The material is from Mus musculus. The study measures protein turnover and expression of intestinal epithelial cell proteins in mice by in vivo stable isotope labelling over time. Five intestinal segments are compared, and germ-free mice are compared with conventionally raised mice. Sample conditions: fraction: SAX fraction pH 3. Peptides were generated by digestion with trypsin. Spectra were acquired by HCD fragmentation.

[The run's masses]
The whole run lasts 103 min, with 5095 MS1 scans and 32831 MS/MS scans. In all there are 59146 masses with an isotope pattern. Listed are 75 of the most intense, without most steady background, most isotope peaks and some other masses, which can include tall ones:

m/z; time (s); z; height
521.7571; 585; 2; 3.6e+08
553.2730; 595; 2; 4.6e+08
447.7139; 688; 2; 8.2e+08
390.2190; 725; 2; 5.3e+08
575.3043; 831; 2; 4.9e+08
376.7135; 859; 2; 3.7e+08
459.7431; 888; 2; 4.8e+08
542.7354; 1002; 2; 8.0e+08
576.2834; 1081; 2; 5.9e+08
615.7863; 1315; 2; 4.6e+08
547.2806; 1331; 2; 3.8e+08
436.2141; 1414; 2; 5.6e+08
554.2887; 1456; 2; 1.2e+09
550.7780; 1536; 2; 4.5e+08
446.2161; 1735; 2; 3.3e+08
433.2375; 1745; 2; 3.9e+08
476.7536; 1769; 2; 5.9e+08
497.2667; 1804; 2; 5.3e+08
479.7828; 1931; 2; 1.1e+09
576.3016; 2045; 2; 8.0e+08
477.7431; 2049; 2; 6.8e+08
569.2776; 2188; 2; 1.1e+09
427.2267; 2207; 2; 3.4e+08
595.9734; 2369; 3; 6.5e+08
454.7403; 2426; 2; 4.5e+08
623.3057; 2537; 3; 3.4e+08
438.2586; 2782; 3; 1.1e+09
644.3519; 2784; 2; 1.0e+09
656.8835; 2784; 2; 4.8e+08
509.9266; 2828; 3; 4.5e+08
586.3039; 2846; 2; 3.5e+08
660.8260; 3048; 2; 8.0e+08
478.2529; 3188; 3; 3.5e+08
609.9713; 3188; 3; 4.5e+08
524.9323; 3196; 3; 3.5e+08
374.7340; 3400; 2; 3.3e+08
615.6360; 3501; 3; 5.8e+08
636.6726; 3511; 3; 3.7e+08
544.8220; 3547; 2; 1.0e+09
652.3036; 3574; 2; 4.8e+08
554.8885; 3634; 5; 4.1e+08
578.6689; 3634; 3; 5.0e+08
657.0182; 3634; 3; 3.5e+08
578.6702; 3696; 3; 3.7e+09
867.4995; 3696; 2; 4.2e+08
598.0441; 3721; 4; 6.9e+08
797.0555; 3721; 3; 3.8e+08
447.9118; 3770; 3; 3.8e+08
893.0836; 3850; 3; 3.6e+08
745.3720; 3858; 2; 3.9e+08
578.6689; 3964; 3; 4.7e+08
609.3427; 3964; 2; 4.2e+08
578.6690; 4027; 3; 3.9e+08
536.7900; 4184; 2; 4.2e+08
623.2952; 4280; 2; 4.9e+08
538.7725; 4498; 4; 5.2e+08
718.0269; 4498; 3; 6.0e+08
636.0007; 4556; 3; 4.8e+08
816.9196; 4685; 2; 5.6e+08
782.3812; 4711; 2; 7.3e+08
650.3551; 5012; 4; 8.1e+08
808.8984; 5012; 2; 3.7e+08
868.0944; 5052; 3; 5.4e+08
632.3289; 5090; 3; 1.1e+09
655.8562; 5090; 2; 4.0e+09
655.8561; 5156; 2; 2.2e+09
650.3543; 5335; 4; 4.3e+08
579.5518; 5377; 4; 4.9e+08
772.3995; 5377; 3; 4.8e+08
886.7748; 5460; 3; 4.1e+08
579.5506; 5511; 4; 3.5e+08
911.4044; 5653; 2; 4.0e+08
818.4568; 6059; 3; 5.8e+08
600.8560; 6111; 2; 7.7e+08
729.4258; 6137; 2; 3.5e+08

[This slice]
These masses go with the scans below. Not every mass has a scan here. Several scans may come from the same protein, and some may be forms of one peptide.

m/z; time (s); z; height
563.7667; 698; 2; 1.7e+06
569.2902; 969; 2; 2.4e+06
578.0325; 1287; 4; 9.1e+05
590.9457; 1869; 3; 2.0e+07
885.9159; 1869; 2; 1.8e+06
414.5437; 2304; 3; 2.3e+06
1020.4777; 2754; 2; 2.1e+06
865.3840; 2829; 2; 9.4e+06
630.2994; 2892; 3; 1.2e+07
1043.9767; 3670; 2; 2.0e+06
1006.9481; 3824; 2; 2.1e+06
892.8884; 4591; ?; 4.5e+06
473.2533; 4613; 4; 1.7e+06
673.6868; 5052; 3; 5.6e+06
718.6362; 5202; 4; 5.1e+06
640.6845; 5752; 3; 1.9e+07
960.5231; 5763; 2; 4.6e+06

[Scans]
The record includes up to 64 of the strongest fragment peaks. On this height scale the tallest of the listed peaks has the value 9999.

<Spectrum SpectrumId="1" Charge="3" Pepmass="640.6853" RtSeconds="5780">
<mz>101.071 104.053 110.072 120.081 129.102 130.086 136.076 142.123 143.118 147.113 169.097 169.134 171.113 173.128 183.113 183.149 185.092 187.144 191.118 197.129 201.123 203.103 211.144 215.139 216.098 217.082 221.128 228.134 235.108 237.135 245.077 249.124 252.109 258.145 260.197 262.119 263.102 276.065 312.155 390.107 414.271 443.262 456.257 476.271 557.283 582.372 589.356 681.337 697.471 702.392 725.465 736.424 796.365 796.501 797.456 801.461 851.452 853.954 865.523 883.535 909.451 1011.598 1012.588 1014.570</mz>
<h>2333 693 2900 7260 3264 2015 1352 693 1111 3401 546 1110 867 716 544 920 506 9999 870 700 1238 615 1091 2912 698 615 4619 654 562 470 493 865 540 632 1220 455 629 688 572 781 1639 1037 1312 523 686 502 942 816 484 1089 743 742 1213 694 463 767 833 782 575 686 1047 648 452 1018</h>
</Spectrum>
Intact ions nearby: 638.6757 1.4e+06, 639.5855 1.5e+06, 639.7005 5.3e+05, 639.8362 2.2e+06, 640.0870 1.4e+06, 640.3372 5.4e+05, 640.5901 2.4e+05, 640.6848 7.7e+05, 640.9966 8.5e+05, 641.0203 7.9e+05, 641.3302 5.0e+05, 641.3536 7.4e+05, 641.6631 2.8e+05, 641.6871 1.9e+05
Putative IDs:
1) TLLARAVASQLDC(cam)NFLK [99%]
Protein: 26S proteasome regulatory subunit 10B (Psmc6, P62334)
Fragment matches:
* 147.113 = y1
* 260.197 = y2
* 681.337 = y5
* 796.365 = y6
* 909.451 = y7
* 215.139 = b2
* 725.465 = b7
* 796.501 = b8
* 883.535 = b9
* 1011.598 = b10
* 129.102 = y1-H2O
* 130.086 = y1-NH3
* 197.129 = b2-H2O
* 865.523 = b9-H2O
* 187.144 = a2
* 697.471 = a7
* 143.118 = int. AV-CO
* 171.113 = int. AV
* 216.098 = int. SQ
* 258.145 = int. VAS
* 262.119 = int. NF
* 276.065 = int. DC(cam)
* 390.107 = int. DC(cam)N
* 101.071 = immonium Q
* 120.081 = immonium F
Likely co-fragmented peptide: LNEHFLNTTDFLDTIK [z=3] - b2 228.134, y4 476.271, y5 589.356, y6 736.424, y7 851.452

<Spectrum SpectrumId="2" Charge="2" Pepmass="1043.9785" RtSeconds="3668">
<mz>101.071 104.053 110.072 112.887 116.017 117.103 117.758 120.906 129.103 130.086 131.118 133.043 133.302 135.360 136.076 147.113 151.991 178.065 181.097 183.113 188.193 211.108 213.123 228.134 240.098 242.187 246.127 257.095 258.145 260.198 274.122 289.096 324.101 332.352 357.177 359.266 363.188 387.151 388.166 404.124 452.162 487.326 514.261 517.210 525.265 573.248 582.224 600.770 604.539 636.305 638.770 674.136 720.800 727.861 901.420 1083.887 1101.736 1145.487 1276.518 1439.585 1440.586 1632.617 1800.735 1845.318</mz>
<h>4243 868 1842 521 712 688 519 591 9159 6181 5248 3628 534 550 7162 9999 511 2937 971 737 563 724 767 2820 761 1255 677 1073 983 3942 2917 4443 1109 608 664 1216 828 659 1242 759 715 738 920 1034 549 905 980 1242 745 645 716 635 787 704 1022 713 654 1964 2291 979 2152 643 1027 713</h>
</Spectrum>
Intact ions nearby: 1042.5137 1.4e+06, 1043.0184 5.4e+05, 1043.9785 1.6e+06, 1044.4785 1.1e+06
Putative IDs:
1) LC(cam)QDDLRDEMYC(cam)QVIK with an M+1 precursor [99%]
Protein: Myosin XVB (Myo15b, I7HPW8)
Fragment matches:
* 147.113 = y1
* 260.198 = y2
* 359.266 = y3
* 487.326 = y4
* 727.861 = y11²⁺
* 274.122 = b2
* 517.210 = b4
* 901.420 = b7
* 1145.487 = b9
* 573.248 = b9²⁺
* 1276.518 = b10
* 638.770 = b10²⁺
* 1439.585 = b11
* 129.103 = y1-H2O
* 130.086 = y1-NH3
* 242.187 = y2-H2O
* 246.127 = a2
* 388.166 = int. C(cam)QV
* 404.124 = int. C(cam)QD
* 452.162 = int. YC(cam)Q
* 514.261 = int. LRDE
* 101.071 = immonium Q
* 104.053 = immonium M
* 133.043 = immonium C(cam)
* 136.076 = immonium Y
* 1440.586 = b11 isotope

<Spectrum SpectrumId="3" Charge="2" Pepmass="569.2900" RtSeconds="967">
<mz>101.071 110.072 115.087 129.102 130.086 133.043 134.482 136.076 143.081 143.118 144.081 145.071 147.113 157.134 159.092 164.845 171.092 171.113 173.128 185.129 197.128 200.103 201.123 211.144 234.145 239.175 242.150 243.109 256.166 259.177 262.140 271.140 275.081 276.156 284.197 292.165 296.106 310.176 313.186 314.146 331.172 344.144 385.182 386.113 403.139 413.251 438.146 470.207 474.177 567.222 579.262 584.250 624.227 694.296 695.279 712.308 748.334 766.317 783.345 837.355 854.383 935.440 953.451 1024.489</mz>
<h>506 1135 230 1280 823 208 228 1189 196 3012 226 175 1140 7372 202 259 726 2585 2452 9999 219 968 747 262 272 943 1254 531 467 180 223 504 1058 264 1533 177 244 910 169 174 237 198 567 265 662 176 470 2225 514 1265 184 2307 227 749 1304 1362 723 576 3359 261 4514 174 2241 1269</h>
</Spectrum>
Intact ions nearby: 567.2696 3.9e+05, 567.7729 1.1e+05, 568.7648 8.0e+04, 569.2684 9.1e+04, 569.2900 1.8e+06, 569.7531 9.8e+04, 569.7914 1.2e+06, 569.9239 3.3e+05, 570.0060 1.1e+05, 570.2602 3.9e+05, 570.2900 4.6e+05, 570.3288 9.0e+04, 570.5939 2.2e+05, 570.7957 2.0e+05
Putative IDs:
1) IAVAAQNC(cam)YK [99%]
Protein: Triosephosphate isomerase (Tpi1, P17751)
Fragment matches:
* 147.113 = y1
* 310.176 = y2
* 470.207 = y3
* 584.250 = y4
* 712.308 = y5
* 783.345 = y6
* 854.383 = y7
* 953.451 = y8
* 1024.489 = y9
* 185.129 = b2
* 284.197 = b3
* 129.102 = y1-H2O
* 130.086 = y1-NH3
* 292.165 = y2-H2O
* 567.222 = y4-NH3
* 695.279 = y5-NH3
* 766.317 = y6-NH3
* 837.355 = y7-NH3
* 157.134 = a2
* 115.087 = int. AA-CO
* 143.081 = int. AA
* 143.118 = int. AV-CO
* 171.113 = int. AV
* 200.103 = int. AQ
* 242.150 = int. AVA
* 243.109 = int. QN
* 271.140 = int. AAQ
* 275.081 = int. NC(cam)
* 313.186 = int. AVAA
* 314.146 = int. AQN
* 385.182 = int. AAQN
* 403.139 = int. QNC(cam)
* 438.146 = int. NC(cam)Y
* 474.177 = int. AQNC(cam)
* 101.071 = immonium Q
* 133.043 = immonium C(cam)
* 136.076 = immonium Y

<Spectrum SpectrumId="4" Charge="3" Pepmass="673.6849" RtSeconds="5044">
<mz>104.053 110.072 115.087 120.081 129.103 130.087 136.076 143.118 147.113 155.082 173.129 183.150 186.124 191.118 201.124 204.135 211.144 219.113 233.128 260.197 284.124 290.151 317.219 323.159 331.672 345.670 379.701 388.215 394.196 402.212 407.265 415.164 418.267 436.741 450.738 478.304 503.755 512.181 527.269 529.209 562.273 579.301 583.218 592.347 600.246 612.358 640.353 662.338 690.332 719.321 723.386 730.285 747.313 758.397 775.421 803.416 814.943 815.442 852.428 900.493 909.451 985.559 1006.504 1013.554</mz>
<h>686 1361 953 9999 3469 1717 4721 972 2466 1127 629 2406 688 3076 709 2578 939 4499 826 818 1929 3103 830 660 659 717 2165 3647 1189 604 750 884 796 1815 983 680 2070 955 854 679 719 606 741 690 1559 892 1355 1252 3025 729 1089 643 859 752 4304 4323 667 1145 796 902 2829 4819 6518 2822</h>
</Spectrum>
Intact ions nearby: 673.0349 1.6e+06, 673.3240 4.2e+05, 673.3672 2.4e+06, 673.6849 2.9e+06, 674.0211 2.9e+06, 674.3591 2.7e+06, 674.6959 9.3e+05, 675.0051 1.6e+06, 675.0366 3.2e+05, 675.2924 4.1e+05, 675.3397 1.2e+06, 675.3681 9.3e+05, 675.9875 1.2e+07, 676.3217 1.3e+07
Putative IDs:
1) YGGRQQLPLPGEMNAFLK [99%]
Protein: Myosin XVB (Myo15b, I7HPW8)
Fragment matches:
* 147.113 = y1
* 260.197 = y2
* 407.265 = y3
* 204.135 = y3²⁺
* 478.304 = y4
* 592.347 = y5
* 723.386 = y6
* 852.428 = y7
* 909.451 = y8
* 1006.504 = y9
* 503.755 = y9²⁺
* 562.273 = b5
* 690.332 = b6
* 345.670 = b6²⁺
* 803.416 = b7
* 402.212 = b7²⁺
* 450.738 = b8²⁺
* 1013.554 = b9
* 129.103 = y1-H2O
* 130.087 = y1-NH3
* 662.338 = a6
* 775.421 = a7
* 985.559 = a9
* 155.082 = int. PG
* 183.150 = int. LP-CO
* 191.118 = int. AF-CO
* 211.144 = int. LP
* 219.113 = int. AF
* 284.124 = int. PGE
* 415.164 = int. PGEM
* 529.209 = int. PGEMN
* 600.246 = int. PGEMNA
* 104.053 = immonium M
* 120.081 = immonium F
* 136.076 = immonium Y

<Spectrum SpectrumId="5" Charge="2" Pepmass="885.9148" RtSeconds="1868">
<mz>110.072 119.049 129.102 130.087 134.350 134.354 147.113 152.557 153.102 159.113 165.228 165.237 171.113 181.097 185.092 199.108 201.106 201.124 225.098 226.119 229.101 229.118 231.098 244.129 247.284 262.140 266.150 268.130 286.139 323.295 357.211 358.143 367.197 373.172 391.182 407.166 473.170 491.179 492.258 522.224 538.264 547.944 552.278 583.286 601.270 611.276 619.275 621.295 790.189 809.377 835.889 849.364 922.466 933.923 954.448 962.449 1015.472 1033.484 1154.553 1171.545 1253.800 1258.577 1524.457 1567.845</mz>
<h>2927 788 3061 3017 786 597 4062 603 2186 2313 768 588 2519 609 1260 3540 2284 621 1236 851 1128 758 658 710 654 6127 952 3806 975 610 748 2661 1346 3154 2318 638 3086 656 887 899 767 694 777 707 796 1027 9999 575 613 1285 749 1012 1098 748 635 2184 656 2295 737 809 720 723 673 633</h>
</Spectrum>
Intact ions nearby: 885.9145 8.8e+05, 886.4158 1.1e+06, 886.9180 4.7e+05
Putative IDs:
1) TPSVESHALTEPMEDK [99%]
Protein: Myosin XVB (Myo15b, I7HPW8)
Fragment matches:
* 147.113 = y1
* 262.140 = y2
* 391.182 = y3
* 522.224 = y4
* 619.275 = y5
* 849.364 = y7
* 962.449 = y8
* 1033.484 = y9
* 199.108 = b2
* 286.139 = b3
* 809.377 = b8
* 922.466 = b9
* 129.102 = y1-H2O
* 130.087 = y1-NH3
* 244.129 = y2-H2O
* 373.172 = y3-H2O
* 601.270 = y5-H2O
* 1015.472 = y9-H2O
* 181.097 = b2-H2O
* 268.130 = b3-H2O
* 367.197 = b4-H2O
* 171.113 = a2
* 185.092 = int. PS
* 201.106 = int. PM-CO
* 201.124 = int. VE-CO
* 225.098 = int. SH
* 229.101 = int. PM
* 229.118 = int. VE
* 231.098 = int. TE
* 358.143 = int. EPM
* 473.170 = int. PMED
* 110.072 = immonium H

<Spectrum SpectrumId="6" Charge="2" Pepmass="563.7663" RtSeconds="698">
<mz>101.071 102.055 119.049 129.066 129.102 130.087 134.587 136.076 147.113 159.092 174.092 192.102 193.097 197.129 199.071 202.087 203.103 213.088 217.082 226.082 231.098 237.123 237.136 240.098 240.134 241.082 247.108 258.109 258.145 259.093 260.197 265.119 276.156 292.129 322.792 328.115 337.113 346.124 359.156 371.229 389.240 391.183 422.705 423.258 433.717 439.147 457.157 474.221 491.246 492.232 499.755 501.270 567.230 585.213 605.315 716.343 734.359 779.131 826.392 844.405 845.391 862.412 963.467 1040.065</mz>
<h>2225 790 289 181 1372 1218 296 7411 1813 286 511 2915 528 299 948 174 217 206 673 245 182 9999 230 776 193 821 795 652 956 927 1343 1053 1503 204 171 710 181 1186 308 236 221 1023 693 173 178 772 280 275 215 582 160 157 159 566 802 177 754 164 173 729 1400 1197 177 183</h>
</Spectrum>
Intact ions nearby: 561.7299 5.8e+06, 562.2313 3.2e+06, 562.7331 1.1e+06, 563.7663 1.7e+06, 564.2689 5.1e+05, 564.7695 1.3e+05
Putative IDs:
1) TYQESEEIK [99%]
Protein: Coiled-coil domain-containing protein 186 (Ccdc186, Q8C9S4)
Fragment matches:
* 147.113 = y1
* 260.197 = y2
* 389.240 = y3
* 605.315 = y5
* 734.359 = y6
* 862.412 = y7
* 265.119 = b2
* 129.102 = y1-H2O
* 130.087 = y1-NH3
* 371.229 = y3-H2O
* 716.343 = y6-H2O
* 844.405 = y7-H2O
* 845.391 = y7-NH3
* 422.705 = y7-H2O²⁺
* 247.108 = b2-H2O
* 237.123 = a2
* 199.071 = int. ES-H2O
* 217.082 = int. ES
* 231.098 = int. EE-CO
* 240.098 = int. QE-H2O
* 241.082 = int. EE-H2O
* 258.109 = int. QE
* 259.093 = int. EE
* 292.129 = int. YQ
* 328.115 = int. ESE-H2O
* 346.124 = int. ESE
* 101.071 = immonium Q
* 102.055 = immonium E
* 136.076 = immonium Y

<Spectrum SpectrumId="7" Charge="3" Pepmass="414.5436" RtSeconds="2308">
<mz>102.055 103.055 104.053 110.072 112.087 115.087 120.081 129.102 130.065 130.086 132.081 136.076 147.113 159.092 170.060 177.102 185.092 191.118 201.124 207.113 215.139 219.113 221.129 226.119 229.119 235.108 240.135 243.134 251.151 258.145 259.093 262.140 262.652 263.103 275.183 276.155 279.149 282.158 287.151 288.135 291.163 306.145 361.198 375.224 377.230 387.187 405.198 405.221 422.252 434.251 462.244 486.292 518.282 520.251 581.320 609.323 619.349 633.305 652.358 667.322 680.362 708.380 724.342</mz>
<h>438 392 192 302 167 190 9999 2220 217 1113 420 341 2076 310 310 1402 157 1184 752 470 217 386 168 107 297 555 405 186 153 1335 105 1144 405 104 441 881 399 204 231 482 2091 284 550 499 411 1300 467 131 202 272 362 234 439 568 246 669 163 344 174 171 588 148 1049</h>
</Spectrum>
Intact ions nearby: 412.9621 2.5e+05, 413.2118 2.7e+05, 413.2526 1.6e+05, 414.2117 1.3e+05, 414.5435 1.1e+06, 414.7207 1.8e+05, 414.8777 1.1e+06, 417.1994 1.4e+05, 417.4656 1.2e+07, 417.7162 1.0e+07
Putative IDs:
1) GFRTFDIEEK [99%]
Protein: N-acetyllactosaminide beta-1,3-N-acetylglucosaminyltransferase 2 (B3GNT2, Q9Z222)
Fragment matches:
* 147.113 = y1
* 276.155 = y2
* 405.198 = y3
* 518.282 = y4
* 633.305 = y5
* 361.198 = b3
* 462.244 = b4
* 724.342 = b6
* 129.102 = y1-H2O
* 130.086 = y1-NH3
* 258.145 = y2-H2O
* 387.187 = y3-H2O
* 177.102 = a2
* 434.251 = a4
* 201.124 = int. DI-CO
* 215.139 = int. IE-CO
* 229.119 = int. DI
* 235.108 = int. FD-CO
* 243.134 = int. IE
* 259.093 = int. EE
* 263.103 = int. FD
* 405.221 = int. FRT
* 520.251 = int. RTFD
* 102.055 = immonium E
* 112.087 = immonium R-NH3
* 120.081 = immonium F

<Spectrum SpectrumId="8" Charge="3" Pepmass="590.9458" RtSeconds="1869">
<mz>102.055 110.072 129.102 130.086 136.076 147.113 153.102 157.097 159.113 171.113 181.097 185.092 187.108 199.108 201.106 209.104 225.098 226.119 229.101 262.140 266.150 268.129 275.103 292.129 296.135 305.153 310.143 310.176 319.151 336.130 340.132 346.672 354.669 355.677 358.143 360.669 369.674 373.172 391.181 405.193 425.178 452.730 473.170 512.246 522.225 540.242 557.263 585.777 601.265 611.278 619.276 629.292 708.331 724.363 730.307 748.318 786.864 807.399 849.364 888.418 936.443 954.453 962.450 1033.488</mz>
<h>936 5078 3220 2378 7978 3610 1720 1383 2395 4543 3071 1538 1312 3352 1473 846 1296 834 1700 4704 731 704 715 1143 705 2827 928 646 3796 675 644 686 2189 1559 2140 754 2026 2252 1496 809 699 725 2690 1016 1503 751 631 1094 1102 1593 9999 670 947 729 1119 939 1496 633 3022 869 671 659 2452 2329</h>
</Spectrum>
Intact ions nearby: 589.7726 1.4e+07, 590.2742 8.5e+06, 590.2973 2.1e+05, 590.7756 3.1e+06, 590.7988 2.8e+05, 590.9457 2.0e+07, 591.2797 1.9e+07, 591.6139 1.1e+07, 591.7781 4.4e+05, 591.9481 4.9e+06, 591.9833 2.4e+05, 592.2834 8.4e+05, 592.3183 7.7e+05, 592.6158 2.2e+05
Same neutral mass as scan 5, at another charge and at about the same time. The peaks in common include scan 5's y1, y2, y3, y4, y5, y7, y8 and y9.
Putative IDs:
1) TPSVESHALTEPMEDK [99%]
Protein: Myosin XVB (Myo15b, I7HPW8)
Fragment matches:
* 147.113 = y1
* 262.140 = y2
* 391.181 = y3
* 522.225 = y4
* 619.276 = y5
* 310.143 = y5²⁺
* 748.318 = y6
* 849.364 = y7
* 962.450 = y8
* 1033.488 = y9
* 585.777 = y10²⁺
* 629.292 = y11²⁺
* 786.864 = y14²⁺
* 557.263 = y15³⁺
* 199.108 = b2
* 369.674 = b7²⁺
* 405.193 = b8²⁺
* 129.102 = y1-H2O
* 130.086 = y1-NH3
* 373.172 = y3-H2O
* 601.265 = y5-H2O
* 730.307 = y6-H2O
* 181.097 = b2-H2O
* 268.129 = b3-H2O
* 360.669 = b7-H2O²⁺
* 452.730 = b9-H2O²⁺
* 171.113 = a2
* 157.097 = int. PS-CO
* 159.113 = int. SV-CO
* 185.092 = int. PS
* 187.108 = int. SV
* 201.106 = int. PM-CO
* 209.104 = int. HA
* 225.098 = int. SH
* 229.101 = int. PM
* 296.135 = int. SHA
* 340.132 = int. EPM-H2O
* 358.143 = int. EPM
* 425.178 = int. ESHA
* 473.170 = int. PMED
* 102.055 = immonium E
* 110.072 = immonium H

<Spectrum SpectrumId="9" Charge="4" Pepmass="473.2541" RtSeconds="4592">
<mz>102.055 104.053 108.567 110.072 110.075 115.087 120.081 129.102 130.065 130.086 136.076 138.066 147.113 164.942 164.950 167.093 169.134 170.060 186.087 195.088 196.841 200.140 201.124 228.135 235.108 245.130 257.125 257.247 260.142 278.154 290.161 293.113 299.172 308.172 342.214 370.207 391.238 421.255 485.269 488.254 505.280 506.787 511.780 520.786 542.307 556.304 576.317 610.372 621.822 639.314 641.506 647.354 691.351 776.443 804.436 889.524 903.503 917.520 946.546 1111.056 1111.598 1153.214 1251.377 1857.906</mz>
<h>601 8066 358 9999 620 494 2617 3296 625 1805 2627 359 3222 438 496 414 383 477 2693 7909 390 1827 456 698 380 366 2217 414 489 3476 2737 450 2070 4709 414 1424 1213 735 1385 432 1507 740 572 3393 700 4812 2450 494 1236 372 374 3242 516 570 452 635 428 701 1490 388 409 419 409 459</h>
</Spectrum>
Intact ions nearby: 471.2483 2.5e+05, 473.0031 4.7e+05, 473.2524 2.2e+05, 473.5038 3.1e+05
Putative IDs:
1) HGIIGFTRSAAMAANLMK with an M+1 precursor [99%]
Protein: 15-hydroxyprostaglandin dehydrogenase [NAD(+)] (Hpgd, Q8VCC1)
Fragment matches:
* 147.113 = y1
* 278.154 = y2
* 391.238 = y3
* 505.280 = y4
* 576.317 = y5
* 647.354 = y6
* 195.088 = b2
* 308.172 = b3
* 421.255 = b4
* 485.269 = b9²⁺
* 520.786 = b10²⁺
* 1111.598 = b11
* 556.304 = b11²⁺
* 621.822 = b12²⁺
* 129.102 = y1-H2O
* 130.086 = y1-NH3
* 260.142 = y2-H2O
* 488.254 = y4-NH3
* 290.161 = b3-H2O
* 511.780 = b10-H2O²⁺
* 167.093 = a2
* 186.087 = int. AN
* 200.140 = int. NL-CO
* 228.135 = int. NL
* 245.130 = int. LM
* 257.125 = int. AAN
* 299.172 = int. ANL
* 370.207 = int. AANL
* 104.053 = immonium M
* 110.072 = immonium H
* 120.081 = immonium F

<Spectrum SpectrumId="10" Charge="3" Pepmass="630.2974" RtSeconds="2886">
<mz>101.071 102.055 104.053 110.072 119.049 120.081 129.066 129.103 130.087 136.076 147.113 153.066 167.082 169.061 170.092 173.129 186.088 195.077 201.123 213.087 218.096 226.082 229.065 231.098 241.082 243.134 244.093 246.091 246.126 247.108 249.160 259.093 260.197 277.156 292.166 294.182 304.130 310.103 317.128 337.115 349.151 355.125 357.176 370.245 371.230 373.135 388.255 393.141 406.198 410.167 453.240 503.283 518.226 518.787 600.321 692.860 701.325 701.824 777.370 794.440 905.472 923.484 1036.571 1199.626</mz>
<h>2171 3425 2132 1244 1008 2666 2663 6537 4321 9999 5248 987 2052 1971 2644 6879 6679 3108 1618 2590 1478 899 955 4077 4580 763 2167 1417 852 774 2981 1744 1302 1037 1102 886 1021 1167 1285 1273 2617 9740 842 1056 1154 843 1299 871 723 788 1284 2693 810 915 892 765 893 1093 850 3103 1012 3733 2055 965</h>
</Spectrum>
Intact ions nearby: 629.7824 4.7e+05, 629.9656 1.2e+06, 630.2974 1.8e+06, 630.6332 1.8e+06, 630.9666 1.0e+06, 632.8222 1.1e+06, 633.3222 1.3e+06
Putative IDs:
1) EENMGQYIEYKDQIK with an M+1 precursor [99%]
Protein: 15-hydroxyprostaglandin dehydrogenase [NAD(+)] (Hpgd, Q8VCC1)
Fragment matches:
* 147.113 = y1
* 260.197 = y2
* 388.255 = y3
* 503.283 = y4
* 794.440 = y6
* 923.484 = y7
* 1036.571 = y8
* 518.787 = y8²⁺
* 1199.626 = y9
* 600.321 = y9²⁺
* 692.860 = y11²⁺
* 259.093 = b2
* 373.135 = b3
* 129.103 = y1-H2O
* 130.087 = y1-NH3
* 370.245 = y3-H2O
* 371.230 = y3-NH3
* 905.472 = y7-H2O
* 453.240 = y7-H2O²⁺
* 241.082 = b2-H2O
* 355.125 = b3-H2O
* 102.055 = a1
* 231.098 = a2
* 186.088 = int. GQ
* 218.096 = int. NM-CO
* 226.082 = int. EN-H2O
* 243.134 = int. IE
* 244.093 = int. EN
* 246.091 = int. NM
* 249.160 = int. YI-CO
* 277.156 = int. YI
* 292.166 = int. YK
* 317.128 = int. MGQ
* 349.151 = int. GQY
* 357.176 = int. DQI
* 406.198 = int. YIE
* 101.071 = immonium Q
* 104.053 = immonium M
* 136.076 = immonium Y

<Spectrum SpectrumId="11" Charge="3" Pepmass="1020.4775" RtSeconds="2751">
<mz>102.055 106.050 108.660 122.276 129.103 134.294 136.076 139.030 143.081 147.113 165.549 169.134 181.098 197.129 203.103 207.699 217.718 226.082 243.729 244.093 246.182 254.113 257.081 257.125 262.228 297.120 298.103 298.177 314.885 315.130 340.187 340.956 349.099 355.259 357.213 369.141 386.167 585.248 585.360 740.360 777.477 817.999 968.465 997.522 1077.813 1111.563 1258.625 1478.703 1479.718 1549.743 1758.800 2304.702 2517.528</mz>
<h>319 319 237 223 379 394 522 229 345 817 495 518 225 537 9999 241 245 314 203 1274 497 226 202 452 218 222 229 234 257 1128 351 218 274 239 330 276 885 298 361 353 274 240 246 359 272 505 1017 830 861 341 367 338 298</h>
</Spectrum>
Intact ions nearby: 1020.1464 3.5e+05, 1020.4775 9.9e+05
Putative IDs:
1) VPTTVEDRVSDC(cam)TPAVEKPVSDADASEPS with an M+1 precursor [60%]
Protein: Golgi reassembly-stacking protein 2 (Gorasp2, Q99JX3), if the peptide is right
Fragment matches:
* 106.050 = y1
* 203.103 = y2
* 197.129 = b2
* 298.177 = b3
* 997.522 = b9
* 169.134 = a2
* 357.213 = int. VEK
* 585.248 = int. PVSDAD
* 102.055 = immonium E

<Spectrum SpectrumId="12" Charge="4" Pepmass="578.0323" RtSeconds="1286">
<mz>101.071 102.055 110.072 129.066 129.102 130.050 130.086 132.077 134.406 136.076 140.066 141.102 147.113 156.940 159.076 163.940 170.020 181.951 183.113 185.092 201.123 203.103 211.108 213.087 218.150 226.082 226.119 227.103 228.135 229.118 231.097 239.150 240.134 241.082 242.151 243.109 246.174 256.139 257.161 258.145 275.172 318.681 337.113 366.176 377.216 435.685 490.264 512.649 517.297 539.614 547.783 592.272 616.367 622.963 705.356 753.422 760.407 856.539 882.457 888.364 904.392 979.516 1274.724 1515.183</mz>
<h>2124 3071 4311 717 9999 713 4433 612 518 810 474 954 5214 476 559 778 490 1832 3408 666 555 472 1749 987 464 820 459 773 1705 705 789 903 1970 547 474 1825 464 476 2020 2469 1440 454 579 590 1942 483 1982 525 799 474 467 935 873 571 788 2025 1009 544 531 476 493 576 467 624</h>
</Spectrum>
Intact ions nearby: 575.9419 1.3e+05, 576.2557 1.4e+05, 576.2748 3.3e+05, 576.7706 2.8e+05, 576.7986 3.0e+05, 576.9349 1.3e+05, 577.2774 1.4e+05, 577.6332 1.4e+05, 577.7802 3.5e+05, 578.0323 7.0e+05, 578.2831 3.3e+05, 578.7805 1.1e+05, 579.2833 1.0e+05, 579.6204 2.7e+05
Putative IDs:
1) LNQQKTEEEDNPEHVEIQK with an M+1 precursor [85%]
Protein: U3 small nucleolar ribonucleoprotein protein MPP10 (Mphosph10, Q810V0)
Fragment matches:
* 147.113 = y1
* 275.172 = y2
* 517.297 = y4
* 616.367 = y5
* 753.422 = y6
* 377.216 = y6²⁺
* 882.457 = y7
* 979.516 = y8
* 490.264 = y8²⁺
* 228.135 = b2
* 129.102 = y1-H2O
* 130.086 = y1-NH3
* 257.161 = y2-H2O
* 258.145 = y2-NH3
* 211.108 = b2-NH3
* 366.176 = int. EHV
* 592.272 = int. PEHVE
* 705.356 = int. PEHVEI
* 101.071 = immonium Q
* 102.055 = immonium E
* 110.072 = immonium H

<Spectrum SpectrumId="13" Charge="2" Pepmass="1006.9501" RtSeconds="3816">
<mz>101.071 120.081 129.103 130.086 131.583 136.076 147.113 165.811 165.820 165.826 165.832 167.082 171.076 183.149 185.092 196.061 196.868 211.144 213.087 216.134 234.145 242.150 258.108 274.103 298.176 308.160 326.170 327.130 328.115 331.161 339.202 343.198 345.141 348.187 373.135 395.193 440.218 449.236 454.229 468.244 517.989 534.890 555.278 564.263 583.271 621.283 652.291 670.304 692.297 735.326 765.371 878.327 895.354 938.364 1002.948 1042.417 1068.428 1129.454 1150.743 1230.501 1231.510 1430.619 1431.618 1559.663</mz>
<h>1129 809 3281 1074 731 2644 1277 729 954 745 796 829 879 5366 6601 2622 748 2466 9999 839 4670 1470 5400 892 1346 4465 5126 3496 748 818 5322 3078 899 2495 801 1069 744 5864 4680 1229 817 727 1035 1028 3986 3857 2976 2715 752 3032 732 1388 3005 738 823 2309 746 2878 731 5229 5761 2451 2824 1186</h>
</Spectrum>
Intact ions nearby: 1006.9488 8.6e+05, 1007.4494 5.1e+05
Putative IDs:
1) DPIQESLTSFC(cam)NGDTNSK [99%]
Protein: Myosin XVB (Myo15b, I7HPW8)
Fragment matches:
* 147.113 = y1
* 234.145 = y2
* 348.187 = y3
* 449.236 = y4
* 564.263 = y5
* 621.283 = y6
* 735.326 = y7
* 895.354 = y8
* 1042.417 = y9
* 1129.454 = y10
* 1230.501 = y11
* 1430.619 = y13
* 1559.663 = y14
* 213.087 = b2
* 326.170 = b3
* 454.229 = b4
* 583.271 = b5
* 670.304 = b6
* 129.103 = y1-H2O
* 130.086 = y1-NH3
* 216.134 = y2-H2O
* 331.161 = y3-NH3
* 878.327 = y8-NH3
* 308.160 = b3-H2O
* 652.291 = b6-H2O
* 765.371 = b7-H2O
* 1431.618 = b13-H2O
* 185.092 = a2
* 298.176 = a3
* 555.278 = a5
* 183.149 = int. PI-CO
* 211.144 = int. PI
* 242.150 = int. IQ
* 258.108 = int. QE
* 274.103 = int. GDT
* 327.130 = int. QES-H2O
* 339.202 = int. PIQ
* 345.141 = int. QES
* 468.244 = int. PIQE
* 101.071 = immonium Q
* 120.081 = immonium F
* 1231.510 = y11 isotope

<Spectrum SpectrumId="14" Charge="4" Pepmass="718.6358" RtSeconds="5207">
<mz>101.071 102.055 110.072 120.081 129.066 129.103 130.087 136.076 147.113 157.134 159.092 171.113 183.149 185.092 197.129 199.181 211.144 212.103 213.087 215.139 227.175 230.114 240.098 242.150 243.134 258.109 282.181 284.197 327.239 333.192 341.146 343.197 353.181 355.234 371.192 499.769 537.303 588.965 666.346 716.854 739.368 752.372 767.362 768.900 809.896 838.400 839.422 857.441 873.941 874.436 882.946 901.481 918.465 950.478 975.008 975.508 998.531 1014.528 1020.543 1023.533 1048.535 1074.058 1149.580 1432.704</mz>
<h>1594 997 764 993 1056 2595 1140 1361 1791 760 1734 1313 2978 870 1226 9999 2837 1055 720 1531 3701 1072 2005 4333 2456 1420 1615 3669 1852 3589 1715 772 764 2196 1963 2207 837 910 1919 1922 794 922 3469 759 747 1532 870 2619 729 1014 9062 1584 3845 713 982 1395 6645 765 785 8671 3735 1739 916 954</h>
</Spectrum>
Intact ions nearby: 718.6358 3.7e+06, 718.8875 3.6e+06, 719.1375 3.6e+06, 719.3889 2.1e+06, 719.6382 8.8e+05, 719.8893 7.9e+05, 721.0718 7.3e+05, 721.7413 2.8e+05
Putative IDs:
1) LLGALEQTPLAPMASRSHPPTQLEWK [99%]
Protein: Myosin XVB (Myo15b, I7HPW8)
Fragment matches:
* 147.113 = y1
* 333.192 = y2
* 901.481 = y7
* 998.531 = y8
* 499.769 = y8²⁺
* 768.900 = y13²⁺
* 882.946 = y15²⁺
* 588.965 = y15³⁺
* 918.465 = y16²⁺
* 975.008 = y17²⁺
* 1023.533 = y18²⁺
* 1074.058 = y19²⁺
* 227.175 = b2
* 284.197 = b3
* 355.234 = b4
* 129.103 = y1-H2O
* 130.087 = y1-NH3
* 873.941 = y15-H2O²⁺
* 874.436 = y15-NH3²⁺
* 1014.528 = y18-H2O²⁺
* 199.181 = a2
* 327.239 = a4
* 129.066 = int. GA
* 171.113 = int. LG
* 183.149 = int. PL-CO
* 211.144 = int. PL
* 212.103 = int. QT-H2O
* 215.139 = int. LE-CO
* 230.114 = int. QT
* 240.098 = int. EQ-H2O
* 242.150 = int. QL
* 243.134 = int. LE
* 258.109 = int. EQ
* 282.181 = int. PLA
* 343.197 = int. TQL
* 353.181 = int. LEQ-H2O
* 371.192 = int. LEQ
* 537.303 = int. PPTQL
* 666.346 = int. PPTQLE
* 101.071 = immonium Q
* 102.055 = immonium E
* 110.072 = immonium H
* 159.092 = immonium W
* 975.508 = y17²⁺ isotope

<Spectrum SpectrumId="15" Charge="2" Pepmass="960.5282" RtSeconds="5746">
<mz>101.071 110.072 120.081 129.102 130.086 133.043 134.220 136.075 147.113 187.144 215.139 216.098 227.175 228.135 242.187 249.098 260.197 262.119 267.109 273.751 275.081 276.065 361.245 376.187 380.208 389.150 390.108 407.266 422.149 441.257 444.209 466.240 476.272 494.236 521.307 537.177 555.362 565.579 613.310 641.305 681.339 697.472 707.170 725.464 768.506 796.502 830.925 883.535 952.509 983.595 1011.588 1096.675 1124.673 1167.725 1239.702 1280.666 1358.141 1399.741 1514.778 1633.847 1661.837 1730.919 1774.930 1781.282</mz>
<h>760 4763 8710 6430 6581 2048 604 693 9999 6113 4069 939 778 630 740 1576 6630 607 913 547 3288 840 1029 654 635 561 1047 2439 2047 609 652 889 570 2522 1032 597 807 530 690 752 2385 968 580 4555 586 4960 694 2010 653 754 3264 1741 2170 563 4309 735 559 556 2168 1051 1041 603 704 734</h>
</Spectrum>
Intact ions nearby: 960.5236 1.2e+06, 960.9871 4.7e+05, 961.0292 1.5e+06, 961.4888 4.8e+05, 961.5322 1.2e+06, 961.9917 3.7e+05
The same neutral mass as scan 1, in a different charge state. Recurring here: that scan's b2, b7, b8, b9, b10, y1, y2 and y5.
Putative IDs:
1) TLLARAVASQLDC(cam)NFLK [90%]
Protein: 26S proteasome regulatory subunit 10B (Psmc6, P62334)
Fragment matches:
* 147.113 = y1
* 260.197 = y2
* 407.266 = y3
* 521.307 = y4
* 681.339 = y5
* 215.139 = b2
* 555.362 = b5
* 725.464 = b7
* 796.502 = b8
* 883.535 = b9
* 1011.588 = b10
* 1124.673 = b11
* 1239.702 = b12
* 1399.741 = b13
* 830.925 = b15²⁺
* 129.102 = y1-H2O
* 130.086 = y1-NH3
* 242.187 = y2-H2O
* 187.144 = a2
* 697.472 = a7
* 768.506 = a8
* 983.595 = a10
* 216.098 = int. SQ
* 227.175 = int. LL
* 262.119 = int. NF
* 275.081 = int. C(cam)N
* 276.065 = int. DC(cam)
* 389.150 = int. LDC(cam)
* 390.108 = int. DC(cam)N
* 422.149 = int. C(cam)NF
* 444.209 = int. SQLD
* 537.177 = int. DC(cam)NF
* 101.071 = immonium Q
* 120.081 = immonium F
* 133.043 = immonium C(cam)

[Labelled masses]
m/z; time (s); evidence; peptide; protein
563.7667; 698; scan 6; TYQESEEIK; Ccdc186
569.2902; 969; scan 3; IAVAAQNC(cam)YK; Tpi1
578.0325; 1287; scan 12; LNQQKTEEEDNPEHVEIQK with an M+1 precursor; Mphosph10
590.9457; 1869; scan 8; TPSVESHALTEPMEDK; Myo15b
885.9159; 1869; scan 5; TPSVESHALTEPMEDK; Myo15b
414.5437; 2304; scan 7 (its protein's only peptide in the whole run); GFRTFDIEEK; B3GNT2 (rests on one peptide)
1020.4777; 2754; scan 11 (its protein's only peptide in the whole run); VPTTVEDRVSDC(cam)TPAVEKPVSDADASEPS with an M+1 precursor (uncertain); Gorasp2, if the peptide is right (rests on one peptide)
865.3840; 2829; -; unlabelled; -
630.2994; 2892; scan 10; EENMGQYIEYKDQIK with an M+1 precursor; Hpgd
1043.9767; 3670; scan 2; LC(cam)QDDLRDEMYC(cam)QVIK with an M+1 precursor; Myo15b
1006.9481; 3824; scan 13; DPIQESLTSFC(cam)NGDTNSK; Myo15b
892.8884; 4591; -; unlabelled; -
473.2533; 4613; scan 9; HGIIGFTRSAAMAANLMK with an M+1 precursor; Hpgd
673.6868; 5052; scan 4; YGGRQQLPLPGEMNAFLK; Myo15b
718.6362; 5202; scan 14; LLGALEQTPLAPMASRSHPPTQLEWK; Myo15b
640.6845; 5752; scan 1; TLLARAVASQLDC(cam)NFLK; Psmc6
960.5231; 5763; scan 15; TLLARAVASQLDC(cam)NFLK; Psmc6

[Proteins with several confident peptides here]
- Scans 2, 4, 5, 8, 13 and 14: 5 peptides of Myosin XVB (Myo15b, I7HPW8). These scans cover residues 1615-1640, 2213-2228, 2584-2601, 2634-2649 and 2711-2728 of its 3033 residues.
- Scans 9 and 10: 2 peptides of 15-hydroxyprostaglandin dehydrogenase [NAD(+)] (Hpgd, Q8VCC1). These scans cover residues 156-173 and 197-211 of its 269 residues.